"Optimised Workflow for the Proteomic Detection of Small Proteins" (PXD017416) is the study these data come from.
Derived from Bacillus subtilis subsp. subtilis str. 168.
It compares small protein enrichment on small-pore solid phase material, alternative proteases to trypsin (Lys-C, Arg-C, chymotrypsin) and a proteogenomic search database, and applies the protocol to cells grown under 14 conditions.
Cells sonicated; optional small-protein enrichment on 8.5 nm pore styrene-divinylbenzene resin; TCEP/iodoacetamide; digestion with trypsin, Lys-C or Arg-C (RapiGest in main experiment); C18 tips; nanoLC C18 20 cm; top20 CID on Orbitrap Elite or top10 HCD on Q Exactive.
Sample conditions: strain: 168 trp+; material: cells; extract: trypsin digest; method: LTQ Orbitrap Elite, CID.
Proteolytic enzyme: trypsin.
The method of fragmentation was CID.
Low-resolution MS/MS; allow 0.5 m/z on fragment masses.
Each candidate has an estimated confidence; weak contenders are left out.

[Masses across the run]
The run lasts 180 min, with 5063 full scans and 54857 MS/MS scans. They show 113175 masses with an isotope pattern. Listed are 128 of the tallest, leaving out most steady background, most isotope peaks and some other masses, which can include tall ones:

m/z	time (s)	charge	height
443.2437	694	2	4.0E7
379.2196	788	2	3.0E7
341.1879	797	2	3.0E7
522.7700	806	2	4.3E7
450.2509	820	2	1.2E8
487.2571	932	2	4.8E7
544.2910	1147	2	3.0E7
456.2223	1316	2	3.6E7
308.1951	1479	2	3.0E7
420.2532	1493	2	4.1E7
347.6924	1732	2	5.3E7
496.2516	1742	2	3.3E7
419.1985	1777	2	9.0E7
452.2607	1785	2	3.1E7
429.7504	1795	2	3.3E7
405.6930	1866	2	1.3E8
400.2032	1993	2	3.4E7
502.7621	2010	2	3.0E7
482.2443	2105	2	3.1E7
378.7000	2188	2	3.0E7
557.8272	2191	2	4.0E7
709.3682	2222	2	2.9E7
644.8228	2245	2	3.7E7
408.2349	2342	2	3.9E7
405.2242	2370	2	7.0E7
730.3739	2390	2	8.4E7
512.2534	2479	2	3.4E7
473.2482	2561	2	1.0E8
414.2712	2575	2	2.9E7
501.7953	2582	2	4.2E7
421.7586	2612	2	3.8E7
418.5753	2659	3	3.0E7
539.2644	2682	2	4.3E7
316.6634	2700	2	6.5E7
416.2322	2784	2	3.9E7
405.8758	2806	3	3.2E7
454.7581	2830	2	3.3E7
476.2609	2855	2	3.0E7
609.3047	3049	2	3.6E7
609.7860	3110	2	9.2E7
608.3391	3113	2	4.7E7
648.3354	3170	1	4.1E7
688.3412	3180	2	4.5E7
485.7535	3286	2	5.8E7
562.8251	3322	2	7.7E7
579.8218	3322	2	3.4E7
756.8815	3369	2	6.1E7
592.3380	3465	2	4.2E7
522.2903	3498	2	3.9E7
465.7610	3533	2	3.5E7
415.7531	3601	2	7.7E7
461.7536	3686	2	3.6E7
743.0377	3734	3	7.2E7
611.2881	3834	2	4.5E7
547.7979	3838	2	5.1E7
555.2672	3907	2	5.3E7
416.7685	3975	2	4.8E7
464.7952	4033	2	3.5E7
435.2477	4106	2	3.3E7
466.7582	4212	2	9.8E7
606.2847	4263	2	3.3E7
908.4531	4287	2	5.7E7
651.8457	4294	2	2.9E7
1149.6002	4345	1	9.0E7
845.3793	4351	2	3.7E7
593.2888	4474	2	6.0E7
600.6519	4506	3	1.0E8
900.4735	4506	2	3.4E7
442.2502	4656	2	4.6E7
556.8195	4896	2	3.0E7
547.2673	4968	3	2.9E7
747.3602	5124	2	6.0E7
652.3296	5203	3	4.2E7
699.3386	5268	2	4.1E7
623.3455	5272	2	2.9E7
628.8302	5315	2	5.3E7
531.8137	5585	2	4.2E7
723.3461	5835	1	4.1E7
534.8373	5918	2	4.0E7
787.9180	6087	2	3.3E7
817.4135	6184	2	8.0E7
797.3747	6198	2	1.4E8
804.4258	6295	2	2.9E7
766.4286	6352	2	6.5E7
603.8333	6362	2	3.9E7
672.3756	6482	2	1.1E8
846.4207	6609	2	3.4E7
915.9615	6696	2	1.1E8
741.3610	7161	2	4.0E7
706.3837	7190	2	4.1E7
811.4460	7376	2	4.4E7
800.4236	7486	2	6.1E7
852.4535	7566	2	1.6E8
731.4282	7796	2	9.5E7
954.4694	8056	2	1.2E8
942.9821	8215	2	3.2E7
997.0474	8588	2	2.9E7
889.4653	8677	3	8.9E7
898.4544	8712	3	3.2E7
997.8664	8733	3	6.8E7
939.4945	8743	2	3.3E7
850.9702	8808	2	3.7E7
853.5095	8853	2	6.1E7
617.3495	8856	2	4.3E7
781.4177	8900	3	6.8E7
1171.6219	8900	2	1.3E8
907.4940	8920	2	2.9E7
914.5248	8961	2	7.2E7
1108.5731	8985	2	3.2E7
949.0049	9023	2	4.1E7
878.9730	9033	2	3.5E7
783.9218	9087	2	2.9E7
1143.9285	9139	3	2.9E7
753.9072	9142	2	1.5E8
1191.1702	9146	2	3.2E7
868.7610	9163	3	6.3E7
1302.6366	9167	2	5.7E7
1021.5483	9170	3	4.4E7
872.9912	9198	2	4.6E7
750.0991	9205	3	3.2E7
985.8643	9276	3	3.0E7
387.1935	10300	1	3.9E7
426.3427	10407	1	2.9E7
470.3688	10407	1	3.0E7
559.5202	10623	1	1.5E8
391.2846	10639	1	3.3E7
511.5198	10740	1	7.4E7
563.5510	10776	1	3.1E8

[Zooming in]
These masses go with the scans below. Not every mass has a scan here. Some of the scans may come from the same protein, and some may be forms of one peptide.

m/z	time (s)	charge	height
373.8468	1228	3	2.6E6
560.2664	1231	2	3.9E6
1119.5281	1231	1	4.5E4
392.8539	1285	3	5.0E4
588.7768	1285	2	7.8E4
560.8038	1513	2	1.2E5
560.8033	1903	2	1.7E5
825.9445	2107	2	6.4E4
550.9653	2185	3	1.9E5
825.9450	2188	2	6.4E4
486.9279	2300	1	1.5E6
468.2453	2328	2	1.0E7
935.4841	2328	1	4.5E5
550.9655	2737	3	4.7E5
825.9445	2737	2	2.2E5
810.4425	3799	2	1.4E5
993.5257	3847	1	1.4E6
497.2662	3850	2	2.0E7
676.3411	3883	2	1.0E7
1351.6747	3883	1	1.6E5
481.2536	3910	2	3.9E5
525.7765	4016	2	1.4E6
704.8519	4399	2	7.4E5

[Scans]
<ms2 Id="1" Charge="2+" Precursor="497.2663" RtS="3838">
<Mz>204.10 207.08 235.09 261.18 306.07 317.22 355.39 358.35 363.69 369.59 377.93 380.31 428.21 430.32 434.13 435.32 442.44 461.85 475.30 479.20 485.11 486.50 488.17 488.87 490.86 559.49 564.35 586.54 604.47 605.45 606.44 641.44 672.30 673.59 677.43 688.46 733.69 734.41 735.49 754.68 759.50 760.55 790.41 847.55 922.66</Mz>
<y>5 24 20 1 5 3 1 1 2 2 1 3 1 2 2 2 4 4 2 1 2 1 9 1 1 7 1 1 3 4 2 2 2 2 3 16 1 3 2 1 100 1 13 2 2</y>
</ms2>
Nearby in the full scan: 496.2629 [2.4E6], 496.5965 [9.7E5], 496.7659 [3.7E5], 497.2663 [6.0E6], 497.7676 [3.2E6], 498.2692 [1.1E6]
Candidate peptides:
1. AYAEELLGK (confidence 0.99)
Source protein: Succinate--CoA ligase [ADP-forming] subunit beta (sucC, P80886)
Matched peaks: 204.10 is y2, 317.22 is y3, 430.32 is y4, 559.49 is y5, 688.46 is y6, 759.50 is y7, 380.31 is y7(2+), 461.85 is y8(2+), 235.09 is b2, 306.07 is b3, 435.32 is b4, 677.43 is b6, 790.41 is b7, 847.55 is b8, 207.08 is a2, 488.17 is precursor-18(2+), 760.55 is y7 iso1

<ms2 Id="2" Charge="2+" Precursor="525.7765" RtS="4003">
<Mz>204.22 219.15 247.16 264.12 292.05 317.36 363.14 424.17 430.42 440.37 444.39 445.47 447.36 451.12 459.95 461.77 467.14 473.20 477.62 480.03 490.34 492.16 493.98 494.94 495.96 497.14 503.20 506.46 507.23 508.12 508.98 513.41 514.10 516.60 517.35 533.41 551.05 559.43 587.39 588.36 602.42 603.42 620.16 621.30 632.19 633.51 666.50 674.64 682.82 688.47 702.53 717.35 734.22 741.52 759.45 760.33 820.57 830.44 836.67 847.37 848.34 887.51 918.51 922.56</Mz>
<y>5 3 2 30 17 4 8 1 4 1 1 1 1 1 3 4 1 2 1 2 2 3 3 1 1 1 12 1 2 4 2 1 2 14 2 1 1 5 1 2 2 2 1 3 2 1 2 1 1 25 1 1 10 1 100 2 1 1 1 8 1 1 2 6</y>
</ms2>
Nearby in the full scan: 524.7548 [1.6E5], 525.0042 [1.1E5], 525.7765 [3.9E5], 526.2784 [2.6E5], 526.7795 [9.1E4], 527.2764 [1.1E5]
Against scan 1, this peptide measures about 57.02 Da heavier. Shared peaks include that scan's y2, y3, y4, y5, y6, y7 and y8(2+). Moved by the same mass: that scan's b2 to 292.05, b3 to 363.14, b4 to 492.16, b6 to 734.22, b7 to 847.37.
Candidate peptides:
1. (+57.02)-AYAEELLGK (confidence 0.70)
Source protein: Succinate--CoA ligase [ADP-forming] subunit beta (sucC, P80886), if the peptide is right
Matched peaks: 204.22 is y2, 317.36 is y3, 430.42 is y4, 559.43 is y5, 688.47 is y6, 759.45 is y7, 922.56 is y8, 461.77 is y8(2+), 292.05 is b2, 363.14 is b3, 492.16 is b4, 621.30 is b5, 734.22 is b6, 847.37 is b7, 264.12 is a2, 516.60 is precursor-18(2+), 760.33 is y7 iso1, 848.34 is b7 iso1

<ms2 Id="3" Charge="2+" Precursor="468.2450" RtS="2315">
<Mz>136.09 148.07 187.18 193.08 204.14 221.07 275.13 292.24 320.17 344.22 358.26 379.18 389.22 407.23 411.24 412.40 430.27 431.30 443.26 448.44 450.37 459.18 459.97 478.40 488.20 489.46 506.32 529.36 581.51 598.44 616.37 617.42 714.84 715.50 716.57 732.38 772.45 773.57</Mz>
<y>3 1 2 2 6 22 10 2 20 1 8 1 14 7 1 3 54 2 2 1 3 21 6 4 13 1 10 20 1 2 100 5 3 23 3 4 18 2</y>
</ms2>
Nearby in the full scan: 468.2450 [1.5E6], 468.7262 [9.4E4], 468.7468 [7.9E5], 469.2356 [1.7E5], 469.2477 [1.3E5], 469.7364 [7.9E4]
Candidate peptides:
1. YGVSVPEGK (confidence 0.99)
Source protein: Succinate--CoA ligase [ADP-forming] subunit beta (sucC, P80886)
Matched peaks: 204.14 is y2, 430.27 is y4, 529.36 is y5, 616.37 is y6, 715.50 is y7, 358.26 is y7(2+), 772.45 is y8, 221.07 is b2, 320.17 is b3, 407.23 is b4, 506.32 is b5, 732.38 is b7, 389.22 is b4-18, 488.20 is b5-18, 193.08 is a2, 292.24 is a3, 459.18 is precursor-18(2+), 431.30 is y4 iso1, 617.42 is y6 iso1, 716.57 is y7 iso1, 773.57 is y8 iso1

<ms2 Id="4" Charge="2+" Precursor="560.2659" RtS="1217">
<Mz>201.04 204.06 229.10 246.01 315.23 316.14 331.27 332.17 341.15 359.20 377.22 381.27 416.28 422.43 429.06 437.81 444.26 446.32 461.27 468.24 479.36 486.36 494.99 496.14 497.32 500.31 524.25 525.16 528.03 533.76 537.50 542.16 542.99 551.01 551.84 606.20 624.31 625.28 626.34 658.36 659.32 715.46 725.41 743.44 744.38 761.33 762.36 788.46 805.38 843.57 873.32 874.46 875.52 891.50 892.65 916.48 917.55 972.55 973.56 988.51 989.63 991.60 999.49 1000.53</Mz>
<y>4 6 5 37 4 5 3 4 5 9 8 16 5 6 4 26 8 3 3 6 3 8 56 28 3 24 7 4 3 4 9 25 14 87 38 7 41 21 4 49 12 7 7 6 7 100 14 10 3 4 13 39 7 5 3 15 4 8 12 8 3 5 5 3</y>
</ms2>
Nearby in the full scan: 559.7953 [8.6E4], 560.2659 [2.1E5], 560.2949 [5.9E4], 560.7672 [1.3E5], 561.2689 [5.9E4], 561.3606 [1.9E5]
Candidate peptides:
1. MNIHEYQGK (confidence 0.99)
Source protein: Succinate--CoA ligase [ADP-forming] subunit beta (sucC, P80886)
Matched peaks: 204.06 is y2, 332.17 is y3, 624.31 is y5, 761.33 is y6, 381.27 is y6(2+), 874.46 is y7, 437.81 is y7(2+), 988.51 is y8, 246.01 is b2, 359.20 is b3, 788.46 is b6, 916.48 is b7, 973.56 is b8, 315.23 is y3-17, 743.44 is y6-18, 744.38 is y6-17, 229.10 is b2-17, 341.15 is b3-18, 479.36 is b4-17, 331.27 is a3, 468.24 is a4, 494.99 is y8(2+) or y4, 551.01 is precursor-18(2+), 762.36 is y6 iso1, 875.52 is y7 iso1, 917.55 is b7 iso1, 989.63 is y8 iso1

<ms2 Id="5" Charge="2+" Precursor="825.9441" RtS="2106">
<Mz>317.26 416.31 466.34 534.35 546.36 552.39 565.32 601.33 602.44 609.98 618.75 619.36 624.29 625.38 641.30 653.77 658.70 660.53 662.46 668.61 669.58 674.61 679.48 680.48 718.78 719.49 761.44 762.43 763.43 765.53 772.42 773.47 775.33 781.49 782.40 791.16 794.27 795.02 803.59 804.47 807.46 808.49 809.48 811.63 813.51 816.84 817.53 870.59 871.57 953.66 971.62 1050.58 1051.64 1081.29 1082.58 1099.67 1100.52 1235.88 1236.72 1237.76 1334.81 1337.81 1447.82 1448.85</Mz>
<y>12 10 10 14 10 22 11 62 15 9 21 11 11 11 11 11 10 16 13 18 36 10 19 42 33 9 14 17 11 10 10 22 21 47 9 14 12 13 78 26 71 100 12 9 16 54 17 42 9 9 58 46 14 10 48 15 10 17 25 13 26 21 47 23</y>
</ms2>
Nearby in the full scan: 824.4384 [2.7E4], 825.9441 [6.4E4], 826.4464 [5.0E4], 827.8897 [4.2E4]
Candidate peptides: not identified

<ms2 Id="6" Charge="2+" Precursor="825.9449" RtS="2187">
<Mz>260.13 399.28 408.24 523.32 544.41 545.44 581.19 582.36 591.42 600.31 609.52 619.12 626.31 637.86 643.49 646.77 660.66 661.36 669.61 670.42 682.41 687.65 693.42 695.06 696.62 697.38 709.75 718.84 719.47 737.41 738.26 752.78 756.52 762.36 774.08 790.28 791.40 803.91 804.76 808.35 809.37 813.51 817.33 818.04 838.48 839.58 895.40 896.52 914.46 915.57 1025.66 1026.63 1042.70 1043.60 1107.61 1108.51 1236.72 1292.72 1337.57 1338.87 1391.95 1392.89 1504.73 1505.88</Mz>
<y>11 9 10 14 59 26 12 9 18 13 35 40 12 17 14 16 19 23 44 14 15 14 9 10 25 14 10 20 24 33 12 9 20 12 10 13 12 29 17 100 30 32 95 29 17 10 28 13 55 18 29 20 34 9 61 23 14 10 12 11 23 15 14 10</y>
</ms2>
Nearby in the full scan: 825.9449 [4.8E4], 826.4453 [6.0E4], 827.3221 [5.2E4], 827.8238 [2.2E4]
Candidate peptides:
1. TLVTH(+57.02)QTGPDGQVIK (confidence 0.90)
Source protein: Succinate--CoA ligase [ADP-forming] subunit beta (sucC, P80886)
Matched peaks: 260.13 is y2, 544.41 is y5, 756.52 is y7, 813.51 is y8, 914.46 is y9, 1042.70 is y10, 1236.72 is y11, 619.12 is y11(2+), 1337.57 is y12, 669.61 is y12(2+), 609.52 is b5, 737.41 is b6, 838.48 is b7, 895.40 is b8, 1107.61 is b10, 1292.72 is b12, 1391.95 is b13, 696.62 is b13(2+), 1504.73 is b14, 1025.66 is y10-17, 591.42 is b5-18, 719.47 is b6-18, 817.33 is precursor-18(2+), 545.44 is y5 iso1, 738.26 is b6 iso1, 839.58 is b7 iso1, 896.52 is b8 iso1, 915.57 is y9 iso1, 1026.63 is y10-17 iso1, 1043.60 is y10 iso1, 1108.51 is b10 iso1, 1392.89 is b13 iso1, 1505.88 is b14 iso1

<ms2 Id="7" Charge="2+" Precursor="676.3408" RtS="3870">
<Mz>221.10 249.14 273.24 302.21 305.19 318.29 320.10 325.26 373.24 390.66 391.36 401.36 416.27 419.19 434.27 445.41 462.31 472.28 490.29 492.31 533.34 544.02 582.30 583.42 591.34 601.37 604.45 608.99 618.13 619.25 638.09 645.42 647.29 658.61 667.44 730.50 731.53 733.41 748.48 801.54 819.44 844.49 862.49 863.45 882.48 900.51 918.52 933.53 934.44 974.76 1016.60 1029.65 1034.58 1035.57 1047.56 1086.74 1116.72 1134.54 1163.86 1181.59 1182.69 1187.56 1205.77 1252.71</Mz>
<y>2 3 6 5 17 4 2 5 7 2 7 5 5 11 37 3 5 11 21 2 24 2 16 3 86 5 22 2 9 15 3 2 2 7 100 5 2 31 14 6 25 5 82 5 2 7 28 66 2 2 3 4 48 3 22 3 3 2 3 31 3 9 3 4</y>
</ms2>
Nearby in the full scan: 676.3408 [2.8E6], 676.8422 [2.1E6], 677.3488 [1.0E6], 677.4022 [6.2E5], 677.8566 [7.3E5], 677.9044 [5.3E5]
Candidate peptides:
1. VAFTAEEAVESAK (confidence 0.99)
Source protein: Succinate--CoA ligase [ADP-forming] subunit beta (sucC, P80886)
Matched peaks: 305.19 is y3, 434.27 is y4, 533.34 is y5, 604.45 is y6, 733.41 is y7, 862.49 is y8, 933.53 is y9, 1034.58 is y10, 1181.59 is y11, 591.34 is y11(2+), 1252.71 is y12, 318.29 is b3, 419.19 is b4, 490.29 is b5, 619.25 is b6, 748.48 is b7, 819.44 is b8, 918.52 is b9, 1047.56 is b10, 1134.54 is b11, 416.27 is y4-18, 844.49 is y8-18, 1016.60 is y10-18, 582.30 is y11-18(2+), 618.13 is y12-18(2+), 401.36 is b4-18, 472.28 is b5-18, 601.37 is b6-18, 730.50 is b7-18, 801.54 is b8-18, 900.51 is b9-18, 1029.65 is b10-18, 1187.56 is b12-18, 391.36 is a4, 462.31 is a5, 667.44 is precursor-18(2+), 731.53 is b7-18 iso1, 863.45 is y8 iso1, 934.44 is y9 iso1, 1035.57 is y10 iso1, 1182.69 is y11 iso1

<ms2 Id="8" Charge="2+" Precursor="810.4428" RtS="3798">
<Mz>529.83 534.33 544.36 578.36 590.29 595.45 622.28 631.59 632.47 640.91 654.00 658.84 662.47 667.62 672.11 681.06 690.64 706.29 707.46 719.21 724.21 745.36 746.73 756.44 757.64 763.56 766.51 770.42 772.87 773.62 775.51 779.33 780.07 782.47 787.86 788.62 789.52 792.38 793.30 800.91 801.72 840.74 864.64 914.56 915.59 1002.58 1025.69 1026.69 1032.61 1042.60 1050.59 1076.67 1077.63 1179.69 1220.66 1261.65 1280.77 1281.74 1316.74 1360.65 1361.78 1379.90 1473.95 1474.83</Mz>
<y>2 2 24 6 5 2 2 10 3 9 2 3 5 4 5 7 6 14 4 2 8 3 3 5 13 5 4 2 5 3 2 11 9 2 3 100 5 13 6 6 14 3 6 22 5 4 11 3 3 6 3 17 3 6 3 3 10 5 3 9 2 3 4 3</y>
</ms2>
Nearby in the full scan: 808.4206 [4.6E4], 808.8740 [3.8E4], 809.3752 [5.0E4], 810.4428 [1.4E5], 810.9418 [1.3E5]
Relative to scan 6, the neutral mass is about 31.00 Da lighter. Recurring here: scan 6's y5, y7, y9 and y10. Shifted by that mass: that scan's b5 to 578.36, b6 to 706.29, b8 to 864.64, b10 to 1076.67, b12 to 1261.65.
Candidate peptides:
1. (+26.02)-TLVTHQTGPDGQVIK (confidence 0.85)
Source protein: Succinate--CoA ligase [ADP-forming] subunit beta (sucC, P80886)
Matched peaks: 544.36 is y5, 756.44 is y7, 914.56 is y9, 1042.60 is y10, 1179.69 is y11, 1280.77 is y12, 640.91 is y12(2+), 1379.90 is y13, 578.36 is b5, 706.29 is b6, 864.64 is b8, 1076.67 is b10, 1261.65 is b12, 631.59 is b12(2+), 1360.65 is b13, 1473.95 is b14, 801.72 is precursor-18(2+), 707.46 is b6 iso1, 915.59 is y9 iso1, 1077.63 is b10 iso1, 1281.74 is y12 iso1

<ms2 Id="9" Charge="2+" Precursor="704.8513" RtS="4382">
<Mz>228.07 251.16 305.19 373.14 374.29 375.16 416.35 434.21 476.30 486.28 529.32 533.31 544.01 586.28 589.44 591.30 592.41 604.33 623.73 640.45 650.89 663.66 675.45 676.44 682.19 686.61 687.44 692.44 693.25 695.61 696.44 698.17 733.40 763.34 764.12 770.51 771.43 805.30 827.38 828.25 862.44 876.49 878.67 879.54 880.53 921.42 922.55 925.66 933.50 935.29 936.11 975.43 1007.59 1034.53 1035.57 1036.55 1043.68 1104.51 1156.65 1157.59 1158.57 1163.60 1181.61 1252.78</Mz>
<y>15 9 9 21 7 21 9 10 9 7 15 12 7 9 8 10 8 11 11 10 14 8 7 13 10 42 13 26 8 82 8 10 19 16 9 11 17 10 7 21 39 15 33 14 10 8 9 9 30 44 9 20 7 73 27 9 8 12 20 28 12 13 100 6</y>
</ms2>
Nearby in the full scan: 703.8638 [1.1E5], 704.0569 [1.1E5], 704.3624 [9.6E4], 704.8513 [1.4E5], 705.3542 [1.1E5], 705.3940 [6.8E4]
Compared with scan 7, this peptide measures about 57.02 Da heavier. The peaks in common include scan 7's y6, y7, y8, y9, y10, y11, y11(2+) and y12. Shifted by that mass: scan 7's b3 to 375.16, b4 to 476.30, b6 to 676.44, b7 to 805.30, b8 to 876.49.
Candidate peptides:
1. (+57.02)-VAFTAEEAVESAK (confidence 0.85)
Source protein: Succinate--CoA ligase [ADP-forming] subunit beta (sucC, P80886)
Matched peaks: 305.19 is y3, 434.21 is y4, 533.31 is y5, 604.33 is y6, 733.40 is y7, 862.44 is y8, 933.50 is y9, 1034.53 is y10, 1181.61 is y11, 591.30 is y11(2+), 1252.78 is y12, 228.07 is b2, 375.16 is b3, 476.30 is b4, 676.44 is b6, 805.30 is b7, 876.49 is b8, 975.43 is b9, 1104.51 is b10, 529.32 is b5-18, 1163.60 is y11-18 or a11, 695.61 is precursor-18(2+), 1035.57 is y10 iso1

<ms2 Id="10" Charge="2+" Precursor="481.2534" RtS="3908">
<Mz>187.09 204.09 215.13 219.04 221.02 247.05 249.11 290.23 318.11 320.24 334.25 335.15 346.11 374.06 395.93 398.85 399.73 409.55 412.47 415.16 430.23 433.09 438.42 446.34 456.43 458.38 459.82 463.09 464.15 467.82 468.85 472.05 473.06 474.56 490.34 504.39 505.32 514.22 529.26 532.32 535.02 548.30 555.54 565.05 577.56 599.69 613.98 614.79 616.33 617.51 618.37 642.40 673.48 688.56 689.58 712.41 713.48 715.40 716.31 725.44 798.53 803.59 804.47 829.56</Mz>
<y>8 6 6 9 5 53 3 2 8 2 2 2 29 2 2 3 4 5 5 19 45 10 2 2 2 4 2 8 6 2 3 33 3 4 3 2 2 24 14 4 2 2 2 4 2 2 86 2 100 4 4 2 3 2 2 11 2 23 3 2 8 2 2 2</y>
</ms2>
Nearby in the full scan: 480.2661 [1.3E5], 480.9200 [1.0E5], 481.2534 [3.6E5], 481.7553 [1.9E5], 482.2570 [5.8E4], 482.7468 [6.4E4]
Candidate peptides: unidentified

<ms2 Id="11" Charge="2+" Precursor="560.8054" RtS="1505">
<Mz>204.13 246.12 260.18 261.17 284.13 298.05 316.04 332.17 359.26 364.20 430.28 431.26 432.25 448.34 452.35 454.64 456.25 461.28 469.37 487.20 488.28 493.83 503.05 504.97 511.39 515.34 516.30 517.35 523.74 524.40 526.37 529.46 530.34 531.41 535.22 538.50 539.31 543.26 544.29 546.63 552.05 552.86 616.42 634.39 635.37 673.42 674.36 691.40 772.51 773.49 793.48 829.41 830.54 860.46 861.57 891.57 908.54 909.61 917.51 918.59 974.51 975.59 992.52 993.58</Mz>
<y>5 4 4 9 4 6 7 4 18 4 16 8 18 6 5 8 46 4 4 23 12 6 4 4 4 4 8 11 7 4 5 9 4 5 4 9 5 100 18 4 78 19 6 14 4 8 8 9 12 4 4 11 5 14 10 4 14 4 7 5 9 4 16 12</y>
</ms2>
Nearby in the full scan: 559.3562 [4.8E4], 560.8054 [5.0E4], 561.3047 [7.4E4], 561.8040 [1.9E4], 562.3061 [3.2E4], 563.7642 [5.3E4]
Candidate peptides: unassigned

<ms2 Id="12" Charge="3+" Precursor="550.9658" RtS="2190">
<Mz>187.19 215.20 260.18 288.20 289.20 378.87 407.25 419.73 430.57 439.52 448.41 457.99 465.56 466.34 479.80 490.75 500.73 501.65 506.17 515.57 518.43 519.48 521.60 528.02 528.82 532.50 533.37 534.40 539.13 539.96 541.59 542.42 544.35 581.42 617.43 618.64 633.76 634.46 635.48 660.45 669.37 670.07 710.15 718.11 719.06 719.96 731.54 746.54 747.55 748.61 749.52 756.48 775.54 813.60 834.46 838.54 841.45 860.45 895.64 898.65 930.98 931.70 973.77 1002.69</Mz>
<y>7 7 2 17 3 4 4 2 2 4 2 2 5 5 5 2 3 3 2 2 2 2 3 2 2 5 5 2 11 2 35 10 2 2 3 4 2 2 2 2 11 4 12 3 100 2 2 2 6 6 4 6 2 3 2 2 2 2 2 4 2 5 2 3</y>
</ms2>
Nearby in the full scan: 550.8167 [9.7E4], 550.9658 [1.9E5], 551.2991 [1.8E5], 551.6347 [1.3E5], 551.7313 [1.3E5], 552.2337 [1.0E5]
The same neutral mass as scan 6, at another charge and at about the same time. Recurring here: that scan's b7, y5, y7, y8 and y12(2+).
Candidate peptides:
1. TLVTH(+57.02)QTGPDGQVIK (confidence 0.85)
Source protein: Succinate--CoA ligase [ADP-forming] subunit beta (sucC, P80886)
Matched peaks: 544.35 is y5, 756.48 is y7, 378.87 is y7(2+), 813.60 is y8, 457.99 is y9(2+), 669.37 is y12(2+), 719.06 is y13(2+), 775.54 is y14(2+), 215.20 is b2, 838.54 is b7, 419.73 is b7(2+), 448.41 is b8(2+), 710.15 is y13-18(2+), 187.19 is a2

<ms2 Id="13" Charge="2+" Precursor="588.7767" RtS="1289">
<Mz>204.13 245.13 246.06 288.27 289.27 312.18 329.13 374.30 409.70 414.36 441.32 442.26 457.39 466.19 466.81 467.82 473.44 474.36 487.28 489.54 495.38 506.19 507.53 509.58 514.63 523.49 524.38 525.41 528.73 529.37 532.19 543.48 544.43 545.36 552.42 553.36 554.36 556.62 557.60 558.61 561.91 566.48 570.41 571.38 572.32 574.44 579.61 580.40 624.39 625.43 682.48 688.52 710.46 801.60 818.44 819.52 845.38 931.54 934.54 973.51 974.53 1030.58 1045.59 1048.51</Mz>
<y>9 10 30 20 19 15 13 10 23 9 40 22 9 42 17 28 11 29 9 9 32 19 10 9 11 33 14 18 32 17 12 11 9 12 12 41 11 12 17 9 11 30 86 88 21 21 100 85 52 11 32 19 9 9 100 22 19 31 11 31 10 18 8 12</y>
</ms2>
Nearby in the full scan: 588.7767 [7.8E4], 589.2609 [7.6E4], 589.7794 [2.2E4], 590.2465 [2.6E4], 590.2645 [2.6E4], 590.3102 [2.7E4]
Relative to scan 4, this peptide measures about 57.02 Da heavier. The peaks in common include scan 4's b2, y2 and y5. Shifted by that mass: that scan's b6 to 845.38, b7 to 973.51, b8 to 1030.58, y6 to 818.44, y7 to 931.54.
Candidate peptides:
1. MNIH(+57.02)EYQGK (confidence 0.90)
Source protein: Succinate--CoA ligase [ADP-forming] subunit beta (sucC, P80886)
Matched peaks: 204.13 is y2, 495.38 is y4, 624.39 is y5, 818.44 is y6, 931.54 is y7, 466.19 is y7(2+), 1045.59 is y8, 523.49 is y8(2+), 246.06 is b2, 553.36 is b4, 682.48 is b5, 845.38 is b6, 973.51 is b7, 1030.58 is b8, 579.61 is precursor-18(2+), 554.36 is b4 iso1, 625.43 is y5 iso1, 819.52 is y6 iso1, 974.53 is b7 iso1

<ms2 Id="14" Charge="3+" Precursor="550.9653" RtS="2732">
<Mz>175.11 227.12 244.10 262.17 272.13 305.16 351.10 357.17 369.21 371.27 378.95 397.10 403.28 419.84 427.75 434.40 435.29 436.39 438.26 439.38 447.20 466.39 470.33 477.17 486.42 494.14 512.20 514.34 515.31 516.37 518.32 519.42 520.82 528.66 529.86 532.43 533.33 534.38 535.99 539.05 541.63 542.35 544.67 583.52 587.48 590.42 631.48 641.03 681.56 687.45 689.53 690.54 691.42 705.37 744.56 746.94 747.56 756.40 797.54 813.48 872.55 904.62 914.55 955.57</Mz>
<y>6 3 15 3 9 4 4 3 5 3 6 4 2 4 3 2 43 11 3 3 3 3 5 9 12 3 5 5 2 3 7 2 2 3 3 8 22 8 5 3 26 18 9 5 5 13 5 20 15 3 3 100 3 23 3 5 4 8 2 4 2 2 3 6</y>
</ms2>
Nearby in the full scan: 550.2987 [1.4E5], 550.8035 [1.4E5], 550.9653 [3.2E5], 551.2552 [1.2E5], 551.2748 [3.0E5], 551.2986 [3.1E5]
Same neutral mass as scan 6, at another charge, but 9 min later. A modification may sit on another residue here, which would move the fragments between the two sites. Recurring here: that scan's y7, y8 and y9.
Candidate peptides:
1. (+57.02)-TLVTHQTGPDGQVIK (confidence 0.85)
Source protein: Succinate--CoA ligase [ADP-forming] subunit beta (sucC, P80886)
Matched peaks: 756.40 is y7, 813.48 is y8, 914.55 is y9, 590.42 is y11(2+), 641.03 is y12(2+), 690.54 is y13(2+), 746.94 is y14(2+), 272.13 is b2, 371.27 is b3, 419.84 is b7(2+), 681.56 is y13-18(2+), 244.10 is a2 or y4(2+)

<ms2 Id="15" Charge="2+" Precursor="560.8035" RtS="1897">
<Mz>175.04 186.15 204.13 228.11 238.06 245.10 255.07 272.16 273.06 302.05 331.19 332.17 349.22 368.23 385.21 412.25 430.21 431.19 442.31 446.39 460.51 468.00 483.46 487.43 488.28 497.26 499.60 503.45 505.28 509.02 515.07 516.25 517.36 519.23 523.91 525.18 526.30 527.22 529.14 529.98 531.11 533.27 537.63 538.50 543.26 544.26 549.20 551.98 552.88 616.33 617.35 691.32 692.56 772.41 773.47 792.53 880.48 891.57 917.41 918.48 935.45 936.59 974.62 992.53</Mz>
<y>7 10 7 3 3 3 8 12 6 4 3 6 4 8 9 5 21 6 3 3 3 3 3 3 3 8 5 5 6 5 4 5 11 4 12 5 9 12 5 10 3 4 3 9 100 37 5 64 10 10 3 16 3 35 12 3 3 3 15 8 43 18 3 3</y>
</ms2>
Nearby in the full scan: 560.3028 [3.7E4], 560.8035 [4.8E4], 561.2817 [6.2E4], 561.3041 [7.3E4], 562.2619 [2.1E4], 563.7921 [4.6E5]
Relative to scan 3, this peptide measures about 185.12 Da heavier. Shared peaks include that scan's y2, y4, y6 and y8. Moved by the same mass: scan 3's b3 to 505.28 (b4 here), b5 to 691.32 (b6 here), b7 to 917.41 (b8 here).
Candidate peptides:
1. (+57.02)-KYGVSVPEGK (confidence 0.80)
2. K(+57.02)YGVSVPEGK (confidence 0.10)
Source protein: Succinate--CoA ligase [ADP-forming] subunit beta (sucC, P80886)
Matched peaks, taking the likeliest candidate: 204.13 is y2, 430.21 is y4, 616.33 is y6, 772.41 is y8, 935.45 is y9, 186.15 is b1, 349.22 is b2, 505.28 is b4, 691.32 is b6, 917.41 is b8, 974.62 is b9, 412.25 is y4-18, 331.19 is b2-18, 332.17 is b2-17, 551.98 is precursor-18(2+), 431.19 is y4 iso1, 617.35 is y6 iso1, 773.47 is y8 iso1, 936.59 is y9 iso1

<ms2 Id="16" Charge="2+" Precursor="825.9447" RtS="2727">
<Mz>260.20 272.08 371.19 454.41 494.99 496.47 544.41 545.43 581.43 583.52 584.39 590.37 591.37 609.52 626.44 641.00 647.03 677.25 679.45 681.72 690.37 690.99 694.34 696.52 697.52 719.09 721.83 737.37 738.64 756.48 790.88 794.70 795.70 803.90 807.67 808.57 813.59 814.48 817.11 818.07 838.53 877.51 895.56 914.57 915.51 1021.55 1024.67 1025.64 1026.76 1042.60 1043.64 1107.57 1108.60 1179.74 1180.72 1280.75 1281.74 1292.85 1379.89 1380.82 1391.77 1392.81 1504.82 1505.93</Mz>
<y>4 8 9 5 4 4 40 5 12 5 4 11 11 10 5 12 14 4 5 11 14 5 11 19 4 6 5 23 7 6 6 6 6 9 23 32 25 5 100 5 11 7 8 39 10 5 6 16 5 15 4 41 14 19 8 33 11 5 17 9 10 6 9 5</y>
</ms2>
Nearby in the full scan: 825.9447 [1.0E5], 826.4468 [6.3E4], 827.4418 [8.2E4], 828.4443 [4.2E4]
The same precursor as scan 6, but 9 min later. A modification may sit on another residue here, which would move the fragments between the two sites. The peaks in common include scan 6's b13(2+), b14, y2, y5, y7, y8, y9 and y10.
Candidate peptides:
1. (+57.02)-TLVTHQTGPDGQVIK (confidence 0.65)
Source protein: Succinate--CoA ligase [ADP-forming] subunit beta (sucC, P80886), if the peptide is right
Matched peaks: 260.20 is y2, 544.41 is y5, 756.48 is y7, 813.59 is y8, 914.57 is y9, 1042.60 is y10, 1179.74 is y11, 590.37 is y11(2+), 1280.75 is y12, 641.00 is y12(2+), 1379.89 is y13, 690.37 is y13(2+), 371.19 is b3, 609.52 is b5, 737.37 is b6, 838.53 is b7, 895.56 is b8, 1107.57 is b10, 1292.85 is b12, 647.03 is b12(2+), 1391.77 is b13, 696.52 is b13(2+), 1504.82 is b14, 1024.67 is y10-18, 1025.64 is y10-17, 454.41 is b4-18, 591.37 is b5-18, 877.51 is b8-18, 581.43 is a5, 817.11 is precursor-18(2+), 545.43 is y5 iso1, 814.48 is y8 iso1, 915.51 is y9 iso1, 1026.76 is y10-17 iso1, 1043.64 is y10 iso1, 1108.60 is b10 iso1, 1180.72 is y11 iso1, 1281.74 is y12 iso1, 1380.82 is y13 iso1, 1392.81 is b13 iso1, 1505.93 is b14 iso1

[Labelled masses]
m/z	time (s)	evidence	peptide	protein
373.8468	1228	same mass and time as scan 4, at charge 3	MNIHEYQGK	sucC
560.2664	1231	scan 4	MNIHEYQGK	sucC
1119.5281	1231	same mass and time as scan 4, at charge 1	MNIHEYQGK	sucC
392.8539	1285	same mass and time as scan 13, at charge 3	MNIH(+57.02)EYQGK	sucC
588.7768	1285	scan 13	MNIH(+57.02)EYQGK	sucC
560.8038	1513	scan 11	unknown	-
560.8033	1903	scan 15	(+57.02)-KYGVSVPEGK (site uncertain)	sucC
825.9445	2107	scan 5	unknown	-
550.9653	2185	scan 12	TLVTH(+57.02)QTGPDGQVIK	sucC
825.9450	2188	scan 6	TLVTH(+57.02)QTGPDGQVIK	sucC
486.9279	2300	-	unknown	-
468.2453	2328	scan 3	YGVSVPEGK	sucC
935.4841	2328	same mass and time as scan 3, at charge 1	YGVSVPEGK	sucC
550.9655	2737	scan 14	(+57.02)-TLVTHQTGPDGQVIK	sucC
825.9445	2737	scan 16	(+57.02)-TLVTHQTGPDGQVIK (uncertain)	sucC, if the peptide is right
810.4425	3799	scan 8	(+26.02)-TLVTHQTGPDGQVIK	sucC
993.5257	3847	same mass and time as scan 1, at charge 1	AYAEELLGK	sucC
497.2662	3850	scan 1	AYAEELLGK	sucC
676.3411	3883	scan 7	VAFTAEEAVESAK	sucC
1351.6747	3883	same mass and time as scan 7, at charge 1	VAFTAEEAVESAK	sucC
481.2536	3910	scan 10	unknown	-
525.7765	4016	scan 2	(+57.02)-AYAEELLGK (uncertain)	sucC, if the peptide is right
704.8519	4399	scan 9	(+57.02)-VAFTAEEAVESAK	sucC

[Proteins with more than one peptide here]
- Scans 1, 3, 4, 6, 7, 8, 9, 12, 13, 14 and 15: 6 peptides of Succinate--CoA ligase [ADP-forming] subunit beta (sucC, P80886). These scans cover residues 1-9, 14-36 and 71-94 of its 385 residues. Scans 2 and 16 may belong here too.